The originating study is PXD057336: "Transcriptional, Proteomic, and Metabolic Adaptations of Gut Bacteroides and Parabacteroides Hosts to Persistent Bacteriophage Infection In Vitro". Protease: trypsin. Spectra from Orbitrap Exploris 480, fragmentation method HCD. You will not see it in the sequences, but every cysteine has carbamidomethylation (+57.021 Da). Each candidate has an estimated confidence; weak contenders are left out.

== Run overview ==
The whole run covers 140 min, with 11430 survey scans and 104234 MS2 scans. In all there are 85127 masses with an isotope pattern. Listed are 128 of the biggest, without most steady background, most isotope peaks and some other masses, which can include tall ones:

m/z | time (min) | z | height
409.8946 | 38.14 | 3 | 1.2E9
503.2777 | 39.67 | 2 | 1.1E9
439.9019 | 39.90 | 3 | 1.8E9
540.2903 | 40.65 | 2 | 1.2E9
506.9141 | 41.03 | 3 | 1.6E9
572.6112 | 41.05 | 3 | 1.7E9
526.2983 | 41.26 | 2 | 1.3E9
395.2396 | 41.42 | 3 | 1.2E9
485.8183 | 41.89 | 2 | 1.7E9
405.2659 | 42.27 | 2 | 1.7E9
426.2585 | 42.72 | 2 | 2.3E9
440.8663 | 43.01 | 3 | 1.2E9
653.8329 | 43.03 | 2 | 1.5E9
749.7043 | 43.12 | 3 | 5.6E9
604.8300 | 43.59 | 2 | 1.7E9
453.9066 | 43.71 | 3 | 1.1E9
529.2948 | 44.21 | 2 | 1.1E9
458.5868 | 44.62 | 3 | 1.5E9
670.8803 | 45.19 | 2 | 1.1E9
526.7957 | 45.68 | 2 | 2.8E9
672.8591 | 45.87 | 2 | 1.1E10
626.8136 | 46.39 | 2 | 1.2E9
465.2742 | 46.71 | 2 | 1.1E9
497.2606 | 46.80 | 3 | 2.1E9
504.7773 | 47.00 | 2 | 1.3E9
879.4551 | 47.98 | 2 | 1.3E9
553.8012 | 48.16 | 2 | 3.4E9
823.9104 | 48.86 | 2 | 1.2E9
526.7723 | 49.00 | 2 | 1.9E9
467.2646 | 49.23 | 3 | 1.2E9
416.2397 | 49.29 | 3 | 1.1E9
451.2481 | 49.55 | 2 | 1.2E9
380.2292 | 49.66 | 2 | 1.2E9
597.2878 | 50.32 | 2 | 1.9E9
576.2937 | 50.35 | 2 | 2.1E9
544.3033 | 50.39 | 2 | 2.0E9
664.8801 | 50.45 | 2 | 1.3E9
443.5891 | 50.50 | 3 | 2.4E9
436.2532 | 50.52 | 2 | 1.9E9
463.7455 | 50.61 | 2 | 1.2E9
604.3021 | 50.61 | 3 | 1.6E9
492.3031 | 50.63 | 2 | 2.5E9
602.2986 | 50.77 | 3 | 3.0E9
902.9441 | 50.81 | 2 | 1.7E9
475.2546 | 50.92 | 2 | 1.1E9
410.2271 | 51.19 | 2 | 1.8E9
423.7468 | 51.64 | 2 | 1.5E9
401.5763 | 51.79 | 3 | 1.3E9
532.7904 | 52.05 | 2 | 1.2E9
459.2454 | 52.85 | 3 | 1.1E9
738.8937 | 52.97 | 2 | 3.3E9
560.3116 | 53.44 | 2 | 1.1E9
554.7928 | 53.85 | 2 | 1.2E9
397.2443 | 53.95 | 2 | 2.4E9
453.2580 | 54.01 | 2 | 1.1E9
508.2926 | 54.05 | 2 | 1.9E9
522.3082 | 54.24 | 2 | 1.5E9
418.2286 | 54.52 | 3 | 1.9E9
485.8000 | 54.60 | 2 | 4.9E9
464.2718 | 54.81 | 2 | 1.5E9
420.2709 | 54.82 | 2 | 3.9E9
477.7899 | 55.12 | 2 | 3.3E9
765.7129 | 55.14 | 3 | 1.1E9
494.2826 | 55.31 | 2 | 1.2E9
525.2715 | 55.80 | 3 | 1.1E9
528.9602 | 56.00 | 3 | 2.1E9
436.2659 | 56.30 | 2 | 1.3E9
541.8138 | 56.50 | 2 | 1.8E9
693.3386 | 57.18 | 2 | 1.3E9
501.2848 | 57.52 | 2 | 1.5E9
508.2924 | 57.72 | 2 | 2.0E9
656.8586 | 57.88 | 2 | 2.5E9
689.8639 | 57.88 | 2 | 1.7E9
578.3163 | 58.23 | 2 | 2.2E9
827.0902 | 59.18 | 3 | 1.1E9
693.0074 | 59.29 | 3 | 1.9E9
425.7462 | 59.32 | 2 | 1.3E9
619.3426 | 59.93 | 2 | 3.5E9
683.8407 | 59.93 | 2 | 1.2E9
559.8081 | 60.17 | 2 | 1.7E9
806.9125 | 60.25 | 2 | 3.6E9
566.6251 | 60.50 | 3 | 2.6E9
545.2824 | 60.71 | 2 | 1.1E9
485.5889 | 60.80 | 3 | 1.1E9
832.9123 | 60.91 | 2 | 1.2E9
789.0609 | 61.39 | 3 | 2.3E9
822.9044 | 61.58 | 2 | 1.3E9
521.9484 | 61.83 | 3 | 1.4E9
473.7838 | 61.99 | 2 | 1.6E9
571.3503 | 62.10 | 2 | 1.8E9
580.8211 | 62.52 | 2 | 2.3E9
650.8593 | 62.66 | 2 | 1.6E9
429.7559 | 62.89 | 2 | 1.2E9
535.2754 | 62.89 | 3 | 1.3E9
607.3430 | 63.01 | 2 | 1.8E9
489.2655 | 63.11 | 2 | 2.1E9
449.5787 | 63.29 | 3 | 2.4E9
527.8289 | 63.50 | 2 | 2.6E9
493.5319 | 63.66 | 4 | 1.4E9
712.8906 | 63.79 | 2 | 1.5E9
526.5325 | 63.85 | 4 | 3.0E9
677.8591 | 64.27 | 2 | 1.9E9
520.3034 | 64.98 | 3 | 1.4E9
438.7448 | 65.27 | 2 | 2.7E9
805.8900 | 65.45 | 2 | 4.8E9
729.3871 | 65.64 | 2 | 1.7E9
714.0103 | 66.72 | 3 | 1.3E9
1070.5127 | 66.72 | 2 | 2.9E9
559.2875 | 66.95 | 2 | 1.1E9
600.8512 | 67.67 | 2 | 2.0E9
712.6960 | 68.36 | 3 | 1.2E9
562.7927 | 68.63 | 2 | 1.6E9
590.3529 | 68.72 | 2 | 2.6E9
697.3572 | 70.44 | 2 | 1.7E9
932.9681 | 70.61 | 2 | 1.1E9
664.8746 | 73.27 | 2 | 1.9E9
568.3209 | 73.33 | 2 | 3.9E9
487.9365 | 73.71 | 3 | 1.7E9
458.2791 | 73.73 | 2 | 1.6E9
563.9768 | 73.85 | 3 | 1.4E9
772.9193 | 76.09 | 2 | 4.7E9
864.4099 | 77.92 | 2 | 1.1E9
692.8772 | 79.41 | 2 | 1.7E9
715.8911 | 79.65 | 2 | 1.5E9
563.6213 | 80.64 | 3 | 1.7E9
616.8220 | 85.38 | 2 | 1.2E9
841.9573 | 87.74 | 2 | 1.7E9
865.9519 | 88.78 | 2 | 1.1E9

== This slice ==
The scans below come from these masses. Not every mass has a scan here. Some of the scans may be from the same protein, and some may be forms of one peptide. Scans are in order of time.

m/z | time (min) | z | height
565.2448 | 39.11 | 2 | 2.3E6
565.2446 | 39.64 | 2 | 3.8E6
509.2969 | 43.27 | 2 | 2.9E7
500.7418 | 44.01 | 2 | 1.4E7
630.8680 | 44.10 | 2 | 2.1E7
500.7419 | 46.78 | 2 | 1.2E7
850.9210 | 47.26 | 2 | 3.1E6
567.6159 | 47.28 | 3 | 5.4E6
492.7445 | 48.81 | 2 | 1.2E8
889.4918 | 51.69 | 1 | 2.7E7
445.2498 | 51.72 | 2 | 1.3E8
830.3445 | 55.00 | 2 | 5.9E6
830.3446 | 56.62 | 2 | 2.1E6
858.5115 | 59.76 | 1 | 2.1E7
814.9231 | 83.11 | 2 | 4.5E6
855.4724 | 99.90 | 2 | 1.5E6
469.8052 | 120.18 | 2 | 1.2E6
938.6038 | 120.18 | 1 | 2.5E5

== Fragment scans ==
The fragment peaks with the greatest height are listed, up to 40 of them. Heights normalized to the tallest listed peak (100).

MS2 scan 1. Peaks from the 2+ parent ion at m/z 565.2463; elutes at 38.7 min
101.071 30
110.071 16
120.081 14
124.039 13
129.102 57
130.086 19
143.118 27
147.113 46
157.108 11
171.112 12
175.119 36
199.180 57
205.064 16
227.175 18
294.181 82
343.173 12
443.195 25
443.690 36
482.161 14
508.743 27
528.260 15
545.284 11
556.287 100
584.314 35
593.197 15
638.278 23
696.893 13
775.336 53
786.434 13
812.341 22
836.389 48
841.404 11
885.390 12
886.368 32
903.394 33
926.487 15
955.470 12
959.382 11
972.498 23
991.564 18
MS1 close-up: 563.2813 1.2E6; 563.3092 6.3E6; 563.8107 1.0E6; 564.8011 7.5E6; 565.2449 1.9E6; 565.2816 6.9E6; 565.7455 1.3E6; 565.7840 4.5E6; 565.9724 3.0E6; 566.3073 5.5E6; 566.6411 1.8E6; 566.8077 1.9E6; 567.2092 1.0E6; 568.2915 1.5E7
Putative peptide: GLM(ox)SDDYNAK
Chance of being right: 0.90
Next best: none
Marked peaks: 129.102 = y1-H2O; 130.086 = y1-NH3; 143.118 = a2; 147.113 = y1; 171.112 = b2; 812.341 = y7; 959.382 = y8
Apparently also in the isolation window: RGEIQPCIR, charge 2, m/z 564.80; its peaks: 175.119 = y1; 343.173 = b3; 545.284 = y4; 584.314 = b5; 786.434 = y6; 841.404 = b7; 972.498 = y8

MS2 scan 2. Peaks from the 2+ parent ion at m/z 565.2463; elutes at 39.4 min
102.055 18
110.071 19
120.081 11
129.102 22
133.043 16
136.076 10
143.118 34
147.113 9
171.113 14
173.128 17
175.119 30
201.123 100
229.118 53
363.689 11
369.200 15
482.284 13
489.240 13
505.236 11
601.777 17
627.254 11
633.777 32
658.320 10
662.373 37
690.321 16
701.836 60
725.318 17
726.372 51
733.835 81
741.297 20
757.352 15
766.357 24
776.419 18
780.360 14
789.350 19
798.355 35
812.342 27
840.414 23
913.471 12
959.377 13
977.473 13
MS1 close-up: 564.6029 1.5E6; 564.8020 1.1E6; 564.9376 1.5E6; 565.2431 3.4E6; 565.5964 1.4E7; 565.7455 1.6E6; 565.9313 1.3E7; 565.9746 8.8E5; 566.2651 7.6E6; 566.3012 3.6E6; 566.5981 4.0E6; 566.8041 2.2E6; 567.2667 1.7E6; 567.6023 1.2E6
The same precursor as scan 1. Shared peaks include that scan's b2, y1, y7 and y8.
Putative peptide: GLM(ox)SDDYNAK
Chance of being right: 0.90
Next best: none
Marked peaks: 129.102 = y1-H2O; 136.076 = imm Y; 143.118 = a2; 147.113 = y1; 171.113 = b2; 201.123 = y2-NH3; 812.342 = y7; 959.377 = y8
Apparently also in the isolation window: VESLCEHNPM(ox)LGHR, charge 3, m/z 565.60; its peaks: 175.119 = y1; 229.118 = b2; 369.200 = y3; 482.284 = y4; 726.372 = y6; 840.414 = y7; 977.473 = y8

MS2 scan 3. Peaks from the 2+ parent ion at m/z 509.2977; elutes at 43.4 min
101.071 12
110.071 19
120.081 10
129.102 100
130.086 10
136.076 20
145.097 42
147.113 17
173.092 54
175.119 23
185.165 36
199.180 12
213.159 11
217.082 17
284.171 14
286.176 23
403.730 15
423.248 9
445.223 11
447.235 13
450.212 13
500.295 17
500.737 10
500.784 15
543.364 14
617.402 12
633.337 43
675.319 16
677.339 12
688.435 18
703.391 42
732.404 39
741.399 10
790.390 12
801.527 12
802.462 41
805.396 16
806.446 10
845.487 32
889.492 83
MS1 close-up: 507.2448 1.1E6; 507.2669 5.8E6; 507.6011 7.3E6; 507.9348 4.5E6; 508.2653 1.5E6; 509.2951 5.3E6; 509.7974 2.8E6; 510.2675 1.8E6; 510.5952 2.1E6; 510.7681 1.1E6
Putative peptide: KSVCAILAR
Chance of being right: 0.99
Next best: none
Marked peaks: 175.119 = y1; 500.295 = p-H2O 2+; 500.784 = p-NH3 2+; 543.364 = y5; 703.391 = y6; 802.462 = y7; 889.492 = y8
Apparently also in the isolation window: TALVSVYHK, charge 2, m/z 509.29; its peaks: 147.113 = y1; 173.092 = b2; 284.171 = y2; 286.176 = b3; 447.235 = y3; 633.337 = y5; 732.404 = y6; 845.487 = y7

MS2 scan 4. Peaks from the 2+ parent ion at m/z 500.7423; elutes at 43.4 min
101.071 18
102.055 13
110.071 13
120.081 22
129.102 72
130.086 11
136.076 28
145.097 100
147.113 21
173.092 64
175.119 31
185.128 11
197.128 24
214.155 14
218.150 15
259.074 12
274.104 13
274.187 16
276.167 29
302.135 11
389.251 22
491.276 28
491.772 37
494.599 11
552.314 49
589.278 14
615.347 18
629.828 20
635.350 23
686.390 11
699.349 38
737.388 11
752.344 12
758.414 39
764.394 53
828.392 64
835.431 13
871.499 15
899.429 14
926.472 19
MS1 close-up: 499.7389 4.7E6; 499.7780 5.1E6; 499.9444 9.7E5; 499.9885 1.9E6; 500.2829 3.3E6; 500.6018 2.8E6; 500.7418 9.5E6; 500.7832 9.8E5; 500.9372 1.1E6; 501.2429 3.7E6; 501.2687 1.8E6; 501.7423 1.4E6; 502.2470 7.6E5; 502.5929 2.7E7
Putative peptide: TAEM(ox)YLTR
Chance of being right: 0.99
Next best: none
Marked peaks: 102.055 = imm E; 136.076 = imm Y; 145.097 = a2; 173.092 = b2; 175.119 = y1; 276.167 = y2; 302.135 = b3; 389.251 = y3; 552.314 = y4; 635.350 = y5-CH4SO; 699.349 = y5; 764.394 = y6-CH4SO; 828.392 = y6; 835.431 = y7-CH4SO; 899.429 = y7

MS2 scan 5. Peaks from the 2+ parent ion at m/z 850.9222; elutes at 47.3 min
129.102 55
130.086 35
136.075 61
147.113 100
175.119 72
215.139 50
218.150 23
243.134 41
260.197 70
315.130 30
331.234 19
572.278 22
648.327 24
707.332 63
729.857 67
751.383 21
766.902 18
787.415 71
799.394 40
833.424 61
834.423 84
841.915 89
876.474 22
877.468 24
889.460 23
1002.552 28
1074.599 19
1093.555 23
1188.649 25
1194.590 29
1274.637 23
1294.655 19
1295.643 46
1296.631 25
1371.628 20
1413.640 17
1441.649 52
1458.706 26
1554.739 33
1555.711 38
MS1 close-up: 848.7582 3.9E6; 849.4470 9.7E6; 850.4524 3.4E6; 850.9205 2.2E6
Putative peptide: ELYTTTDCRN(deam)SVIK
Chance of being right: 0.85
Next best: none
Marked peaks: 129.102 = y1-H2O; 130.086 = y1-NH3; 136.075 = imm Y; 147.113 = y1; 215.139 = a2; 243.134 = b2; 260.197 = y2; 648.327 = y11 2+; 729.857 = y12 2+; 841.915 = p-H2O 2+; 877.468 = y7; 1093.555 = y9; 1194.590 = y10; 1295.643 = y11; 1413.640 = a12; 1441.649 = b12; 1458.706 = y12; 1554.739 = b13

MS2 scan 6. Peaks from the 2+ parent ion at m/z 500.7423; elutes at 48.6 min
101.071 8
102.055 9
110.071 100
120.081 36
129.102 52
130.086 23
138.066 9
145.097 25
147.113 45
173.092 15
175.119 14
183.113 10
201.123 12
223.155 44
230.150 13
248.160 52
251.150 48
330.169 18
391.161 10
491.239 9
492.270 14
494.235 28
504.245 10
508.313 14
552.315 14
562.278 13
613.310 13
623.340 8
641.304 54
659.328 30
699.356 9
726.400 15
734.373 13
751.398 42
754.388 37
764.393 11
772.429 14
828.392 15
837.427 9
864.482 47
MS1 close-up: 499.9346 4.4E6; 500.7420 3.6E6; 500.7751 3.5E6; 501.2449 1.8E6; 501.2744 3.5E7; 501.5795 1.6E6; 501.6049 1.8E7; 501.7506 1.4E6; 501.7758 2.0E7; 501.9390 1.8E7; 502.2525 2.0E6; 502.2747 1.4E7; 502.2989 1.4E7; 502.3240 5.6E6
Same precursor as scan 4, but 5 min later. Recurring here: scan 4's b2, y1, y4, y5 and y6.
Putative peptide: TAEM(ox)YLTR
Chance of being right: 0.90
Next best: none
Marked peaks: 102.055 = imm E; 145.097 = a2; 173.092 = b2; 175.119 = y1; 552.315 = y4; 699.356 = y5; 764.393 = y6-CH4SO; 828.392 = y6

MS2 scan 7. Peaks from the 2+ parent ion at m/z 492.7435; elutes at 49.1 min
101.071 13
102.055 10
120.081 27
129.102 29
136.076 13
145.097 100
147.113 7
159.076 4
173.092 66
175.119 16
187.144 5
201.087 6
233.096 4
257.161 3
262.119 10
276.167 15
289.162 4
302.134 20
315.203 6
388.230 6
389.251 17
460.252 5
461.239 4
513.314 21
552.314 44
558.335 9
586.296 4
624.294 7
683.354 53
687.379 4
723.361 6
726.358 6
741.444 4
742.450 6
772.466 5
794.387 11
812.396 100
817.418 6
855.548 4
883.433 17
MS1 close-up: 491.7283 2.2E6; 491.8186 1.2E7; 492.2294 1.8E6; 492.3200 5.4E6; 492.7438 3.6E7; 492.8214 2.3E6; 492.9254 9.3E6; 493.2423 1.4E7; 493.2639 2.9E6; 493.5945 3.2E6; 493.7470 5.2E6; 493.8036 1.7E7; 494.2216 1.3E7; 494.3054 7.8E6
Relative to scan 4, the neutral mass is about 16.00 Da lighter. Recurring here: that scan's b2, b3, y1, y2, y3 and y4. Shifted by that mass: that scan's y5 to 683.354, y6 to 812.396, y7 to 883.433.
Putative peptide: TAEMYLTR
Chance of being right: 0.99
Next best: none
Marked peaks: 102.055 = imm E; 136.076 = imm Y; 145.097 = a2; 173.092 = b2; 175.119 = y1; 201.087 = int AE; 276.167 = y2; 302.134 = b3; 389.251 = y3; 552.314 = y4; 683.354 = y5; 794.387 = y6-H2O; 812.396 = y6; 883.433 = y7

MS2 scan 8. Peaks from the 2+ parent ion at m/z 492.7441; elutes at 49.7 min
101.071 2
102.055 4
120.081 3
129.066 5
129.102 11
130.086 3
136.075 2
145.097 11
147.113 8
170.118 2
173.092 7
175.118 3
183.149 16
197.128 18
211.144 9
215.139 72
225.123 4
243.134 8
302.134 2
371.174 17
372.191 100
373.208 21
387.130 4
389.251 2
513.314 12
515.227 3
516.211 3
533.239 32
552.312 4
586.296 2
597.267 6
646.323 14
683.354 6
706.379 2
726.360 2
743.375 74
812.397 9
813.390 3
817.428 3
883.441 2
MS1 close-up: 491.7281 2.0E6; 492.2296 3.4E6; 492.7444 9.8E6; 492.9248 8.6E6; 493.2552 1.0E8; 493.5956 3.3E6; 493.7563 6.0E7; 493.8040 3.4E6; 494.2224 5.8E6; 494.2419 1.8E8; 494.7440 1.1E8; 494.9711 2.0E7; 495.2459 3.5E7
The same precursor as scan 7. Shared peaks include scan 7's b2, b3, y1, y3, y4, y5, y6 and y7.
Putative peptide: TAEMYLTR
Chance of being right: 0.90
Next best: none
Marked peaks: 102.055 = imm E; 136.075 = imm Y; 145.097 = a2; 173.092 = b2; 175.118 = y1; 302.134 = b3; 389.251 = y3; 552.312 = y4; 683.354 = y5; 812.397 = y6; 883.441 = y7

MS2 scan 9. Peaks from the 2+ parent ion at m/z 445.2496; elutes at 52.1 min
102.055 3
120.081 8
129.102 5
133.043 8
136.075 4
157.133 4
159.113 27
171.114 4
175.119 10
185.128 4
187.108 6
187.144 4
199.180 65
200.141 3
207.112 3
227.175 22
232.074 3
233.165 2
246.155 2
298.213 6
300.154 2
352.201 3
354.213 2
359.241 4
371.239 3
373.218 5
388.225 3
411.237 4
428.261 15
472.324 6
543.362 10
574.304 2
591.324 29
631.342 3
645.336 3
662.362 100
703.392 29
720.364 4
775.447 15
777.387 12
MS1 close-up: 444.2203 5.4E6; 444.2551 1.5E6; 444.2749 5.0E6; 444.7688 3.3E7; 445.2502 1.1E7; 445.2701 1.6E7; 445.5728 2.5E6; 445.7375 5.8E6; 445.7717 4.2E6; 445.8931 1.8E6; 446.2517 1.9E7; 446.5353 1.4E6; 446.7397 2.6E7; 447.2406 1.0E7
Against scan 3, the neutral mass is about 128.10 Da lighter. The peaks in common include that scan's y1, y5 and y6.
Putative peptide: SVCAILAR
Chance of being right: 0.99
Next best: none
Marked peaks: 133.043 = imm C(cam); 159.113 = a2; 175.119 = y1; 187.108 = b2; 246.155 = y2; 352.201 = y6 2+; 359.241 = y3; 472.324 = y4; 543.362 = y5; 703.392 = y6
Apparently also in the isolation window: IIAYGPVR, charge 2, m/z 444.77; its peaks: 227.175 = b2; 298.213 = b3; 371.239 = y3; 428.261 = y4; 591.324 = y5; 662.362 = y6; 775.447 = y7

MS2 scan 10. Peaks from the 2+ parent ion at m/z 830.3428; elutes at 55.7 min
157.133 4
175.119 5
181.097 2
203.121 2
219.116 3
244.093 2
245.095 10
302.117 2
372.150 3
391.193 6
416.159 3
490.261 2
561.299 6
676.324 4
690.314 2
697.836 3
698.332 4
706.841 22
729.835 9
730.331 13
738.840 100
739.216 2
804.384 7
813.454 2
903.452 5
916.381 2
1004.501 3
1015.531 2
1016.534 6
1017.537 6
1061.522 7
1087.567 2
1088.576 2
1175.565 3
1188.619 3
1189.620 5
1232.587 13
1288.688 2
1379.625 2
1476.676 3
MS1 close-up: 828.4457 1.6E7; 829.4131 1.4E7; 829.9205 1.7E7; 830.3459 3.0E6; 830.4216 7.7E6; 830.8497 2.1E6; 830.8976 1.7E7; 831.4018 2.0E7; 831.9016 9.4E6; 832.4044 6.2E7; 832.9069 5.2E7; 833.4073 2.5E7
Putative peptide: MVTSESGDCNM(ox)VWK
Chance of being right: 0.35
Next best: M(ox)VTSESGDCNMVWK, 0.25
Same sequence; the site is what is uncertain.
Marked peaks (best match): 203.121 = a2; 676.324 = y5-NH3
Apparently also in the isolation window: ALPM(ox)GNGTVQDAVTDR, charge 2, m/z 830.90; its peaks: 175.119 = y1; 391.193 = y3; 490.261 = y4; 561.299 = y5; 804.384 = y7; 903.452 = y8; 1004.501 = y9; 1061.522 = y10; 1175.565 = y11; 1232.587 = y12; 1379.625 = y13; 1476.676 = y14

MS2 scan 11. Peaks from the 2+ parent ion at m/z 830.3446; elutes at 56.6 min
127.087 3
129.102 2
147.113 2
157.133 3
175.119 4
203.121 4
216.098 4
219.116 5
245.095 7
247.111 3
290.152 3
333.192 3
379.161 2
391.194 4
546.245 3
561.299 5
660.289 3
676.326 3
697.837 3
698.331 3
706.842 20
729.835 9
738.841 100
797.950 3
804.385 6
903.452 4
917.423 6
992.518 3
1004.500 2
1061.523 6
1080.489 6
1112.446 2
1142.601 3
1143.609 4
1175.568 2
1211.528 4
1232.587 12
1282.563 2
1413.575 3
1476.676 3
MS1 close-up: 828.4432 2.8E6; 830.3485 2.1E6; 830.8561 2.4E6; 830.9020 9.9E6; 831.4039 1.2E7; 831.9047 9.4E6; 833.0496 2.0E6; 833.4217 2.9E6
Putative peptide: M(ox)VTSESGDCNMVWK
Chance of being right: 0.55
Next best: none
Marked peaks: 129.102 = y1-H2O; 147.113 = y1; 219.116 = a2; 247.111 = b2; 333.192 = y2; 1413.575 = y12
Apparently also in the isolation window: ALPM(ox)GNGTVQDAVTDR, charge 2, m/z 830.90; its peaks: 175.119 = y1; 391.194 = y3; 561.299 = y5; 676.326 = y6; 804.385 = y7; 903.452 = y8; 1004.500 = y9; 1061.523 = y10; 1175.568 = y11; 1232.587 = y12; 1476.676 = y14

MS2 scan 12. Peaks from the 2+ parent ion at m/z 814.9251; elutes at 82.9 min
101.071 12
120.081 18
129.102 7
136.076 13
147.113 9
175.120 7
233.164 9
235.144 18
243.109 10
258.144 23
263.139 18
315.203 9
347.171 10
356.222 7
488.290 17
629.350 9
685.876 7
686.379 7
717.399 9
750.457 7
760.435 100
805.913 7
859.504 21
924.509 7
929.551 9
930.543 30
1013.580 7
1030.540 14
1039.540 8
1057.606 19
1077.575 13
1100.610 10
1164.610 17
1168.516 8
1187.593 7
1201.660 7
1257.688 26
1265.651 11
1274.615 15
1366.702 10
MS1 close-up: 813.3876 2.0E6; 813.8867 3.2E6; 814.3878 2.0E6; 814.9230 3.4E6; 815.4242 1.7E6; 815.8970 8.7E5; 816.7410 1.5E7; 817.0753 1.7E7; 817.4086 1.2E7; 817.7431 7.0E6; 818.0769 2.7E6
Putative peptide: VYTTSM(ox)AVPEVLFR
Chance of being right: 0.99
Next best: none
Marked peaks: 120.081 = imm F; 136.076 = imm Y; 175.120 = y1; 235.144 = a2; 263.139 = b2; 760.435 = y6; 805.913 = p-H2O 2+; 859.504 = y7; 930.543 = y8; 1013.580 = y9-CH4SO; 1077.575 = y9; 1100.610 = y10-CH4SO; 1164.610 = y10; 1201.660 = y11-CH4SO; 1265.651 = y11; 1366.702 = y12

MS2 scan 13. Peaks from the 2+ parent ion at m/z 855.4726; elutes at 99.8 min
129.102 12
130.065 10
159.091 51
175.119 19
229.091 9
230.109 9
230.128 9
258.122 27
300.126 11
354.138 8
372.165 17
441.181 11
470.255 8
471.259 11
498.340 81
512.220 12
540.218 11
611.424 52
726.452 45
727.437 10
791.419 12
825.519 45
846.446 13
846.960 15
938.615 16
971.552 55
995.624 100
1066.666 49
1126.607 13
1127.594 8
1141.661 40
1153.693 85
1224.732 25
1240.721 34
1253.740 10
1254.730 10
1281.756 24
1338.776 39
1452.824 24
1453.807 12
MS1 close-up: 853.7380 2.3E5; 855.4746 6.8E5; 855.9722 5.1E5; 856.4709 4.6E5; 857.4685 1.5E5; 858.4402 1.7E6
Putative peptide: WANGGASAGLVDIPLIR
Chance of being right: 0.99
Next best: none
Marked peaks: 159.091 = imm W; 175.119 = y1; 229.091 = int NGG; 230.128 = a2; 258.122 = b2; 372.165 = b3; 498.340 = y4; 540.218 = b6-NH3; 611.424 = y5; 726.452 = y6; 825.519 = y7; 846.960 = p-NH3 2+; 995.624 = y9; 1066.666 = y10; 1153.693 = y11; 1224.732 = y12; 1281.756 = y13; 1338.776 = y14; 1452.824 = y15
Apparently also in the isolation window: GVSQVVGLPVDVSSVIR, charge 2, m/z 855.99; its peaks: 471.259 = b5; 971.552 = y9; 1141.661 = y11; 1240.721 = y12

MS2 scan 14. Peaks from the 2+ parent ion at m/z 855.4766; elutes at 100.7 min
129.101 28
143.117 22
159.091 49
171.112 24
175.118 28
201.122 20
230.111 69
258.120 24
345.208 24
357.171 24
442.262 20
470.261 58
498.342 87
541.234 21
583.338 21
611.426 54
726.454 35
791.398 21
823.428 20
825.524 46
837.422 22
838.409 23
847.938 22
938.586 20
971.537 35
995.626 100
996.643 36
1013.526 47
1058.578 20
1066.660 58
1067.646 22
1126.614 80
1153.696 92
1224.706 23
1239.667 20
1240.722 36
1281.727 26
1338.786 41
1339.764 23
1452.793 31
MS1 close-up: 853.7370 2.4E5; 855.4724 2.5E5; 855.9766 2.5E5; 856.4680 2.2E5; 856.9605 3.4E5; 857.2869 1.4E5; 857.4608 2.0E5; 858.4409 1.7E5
The same precursor as scan 13. Recurring here: that scan's y6, y7, y9, y10, y11, y13, y14 and y15.
Putative peptide: WANGGASAGLVDIPLIR
Chance of being right: 0.90
Next best: none
Marked peaks: 143.117 = int GL-CO; 159.091 = imm W; 171.112 = int GL; 175.118 = y1; 258.120 = b2; 498.342 = y4; 611.426 = y5; 726.454 = y6; 825.524 = y7; 938.586 = y8; 995.626 = y9; 1066.660 = y10; 1153.696 = y11; 1281.727 = y13; 1338.786 = y14; 1452.793 = y15

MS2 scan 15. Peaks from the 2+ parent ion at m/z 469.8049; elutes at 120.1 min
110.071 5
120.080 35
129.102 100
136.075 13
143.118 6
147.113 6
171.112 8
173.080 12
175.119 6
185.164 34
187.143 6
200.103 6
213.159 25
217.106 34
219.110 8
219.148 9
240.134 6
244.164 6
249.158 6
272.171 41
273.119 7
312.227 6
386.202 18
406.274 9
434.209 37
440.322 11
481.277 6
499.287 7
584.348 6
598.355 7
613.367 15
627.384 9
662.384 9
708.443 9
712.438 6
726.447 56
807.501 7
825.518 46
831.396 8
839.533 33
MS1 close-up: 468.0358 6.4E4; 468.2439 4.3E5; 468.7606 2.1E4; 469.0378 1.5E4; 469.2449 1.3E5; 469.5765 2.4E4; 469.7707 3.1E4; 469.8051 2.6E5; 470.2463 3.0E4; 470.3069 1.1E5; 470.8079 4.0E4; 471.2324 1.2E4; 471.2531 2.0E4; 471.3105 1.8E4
Against scan 13, this peptide measures about 771.34 Da lighter. The peaks in common include scan 13's y1, y6 and y7.
Putative peptide: LVDIPLIR
Chance of being right: 0.90
Next best: none
Marked peaks: 175.119 = y1; 185.164 = a2; 213.159 = b2; 708.443 = y6-H2O; 726.447 = y6; 807.501 = y7-H2O; 825.518 = y7

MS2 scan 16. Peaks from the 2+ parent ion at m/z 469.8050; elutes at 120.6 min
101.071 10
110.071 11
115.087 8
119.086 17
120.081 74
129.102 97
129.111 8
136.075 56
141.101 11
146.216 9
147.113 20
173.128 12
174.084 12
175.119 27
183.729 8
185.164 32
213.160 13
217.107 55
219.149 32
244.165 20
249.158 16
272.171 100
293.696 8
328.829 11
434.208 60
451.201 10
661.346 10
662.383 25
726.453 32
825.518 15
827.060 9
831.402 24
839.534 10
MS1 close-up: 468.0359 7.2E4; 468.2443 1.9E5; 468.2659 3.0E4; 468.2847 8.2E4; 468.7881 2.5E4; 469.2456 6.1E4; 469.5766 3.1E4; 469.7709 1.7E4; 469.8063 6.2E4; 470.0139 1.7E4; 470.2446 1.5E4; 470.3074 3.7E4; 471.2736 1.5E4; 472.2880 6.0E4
The same precursor as scan 15 and at about the same time. Shared peaks include that scan's b2, y1, y6 and y7.
Putative peptide: LVDIPLIR
Chance of being right: 0.90
Next best: none
Marked peaks: 175.119 = y1; 185.164 = a2; 213.160 = b2; 726.453 = y6; 825.518 = y7

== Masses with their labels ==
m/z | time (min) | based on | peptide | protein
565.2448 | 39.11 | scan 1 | GLM(ox)SDDYNAK | RagB/SusD family nutrient uptake outer membrane protein (A0A3E4KTD1)
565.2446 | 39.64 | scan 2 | GLM(ox)SDDYNAK | RagB/SusD family nutrient uptake outer membrane protein (A0A3E4KTD1)
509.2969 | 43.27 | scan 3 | KSVCAILAR | RagB/SusD family nutrient uptake outer membrane protein (A0A3E4KTD1)
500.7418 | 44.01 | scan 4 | TAEM(ox)YLTR | RagB/SusD family nutrient uptake outer membrane protein (A0A3E4KTD1)
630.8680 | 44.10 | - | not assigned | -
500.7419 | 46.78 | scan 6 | TAEM(ox)YLTR | RagB/SusD family nutrient uptake outer membrane protein (A0A3E4KTD1)
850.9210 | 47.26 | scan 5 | ELYTTTDCRN(deam)SVIK | RagB/SusD family nutrient uptake outer membrane protein (A0A3E4KTD1)
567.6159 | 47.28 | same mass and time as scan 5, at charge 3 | ELYTTTDCRN(deam)SVIK | RagB/SusD family nutrient uptake outer membrane protein (A0A3E4KTD1)
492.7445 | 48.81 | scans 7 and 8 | TAEMYLTR | RagB/SusD family nutrient uptake outer membrane protein (A0A3E4KTD1)
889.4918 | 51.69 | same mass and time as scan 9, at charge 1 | SVCAILAR | RagB/SusD family nutrient uptake outer membrane protein (A0A3E4KTD1)
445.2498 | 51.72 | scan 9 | SVCAILAR | RagB/SusD family nutrient uptake outer membrane protein (A0A3E4KTD1)
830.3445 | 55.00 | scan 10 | MVTSESGDCNM(ox)VWK (only a guess) | RagB/SusD family nutrient uptake outer membrane protein (A0A3E4KTD1), if the peptide is right
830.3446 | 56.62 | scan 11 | M(ox)VTSESGDCNMVWK (uncertain) | RagB/SusD family nutrient uptake outer membrane protein (A0A3E4KTD1), if the peptide is right
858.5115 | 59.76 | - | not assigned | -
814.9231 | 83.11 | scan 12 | VYTTSM(ox)AVPEVLFR | RagB/SusD family nutrient uptake outer membrane protein (A0A3E4KTD1)
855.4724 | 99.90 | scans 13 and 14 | WANGGASAGLVDIPLIR | RagB/SusD family nutrient uptake outer membrane protein (A0A3E4KTD1)
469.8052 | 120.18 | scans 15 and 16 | LVDIPLIR | RagB/SusD family nutrient uptake outer membrane protein (A0A3E4KTD1)
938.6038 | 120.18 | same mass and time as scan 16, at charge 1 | LVDIPLIR | RagB/SusD family nutrient uptake outer membrane protein (A0A3E4KTD1)

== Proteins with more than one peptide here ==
- Scans 1, 2, 3, 4, 5, 6, 7, 8, 9, 12, 13, 14, 15 and 16: 8 peptides of RagB/SusD family nutrient uptake outer membrane protein (DWX27_11345, A0A3E4KTD1, Bacteroides intestinalis). These scans cover residues 205-214, 222-230, 265-278, 313-326 and 341-365 of its 480 residues. Scans 10 and 11 may belong here too.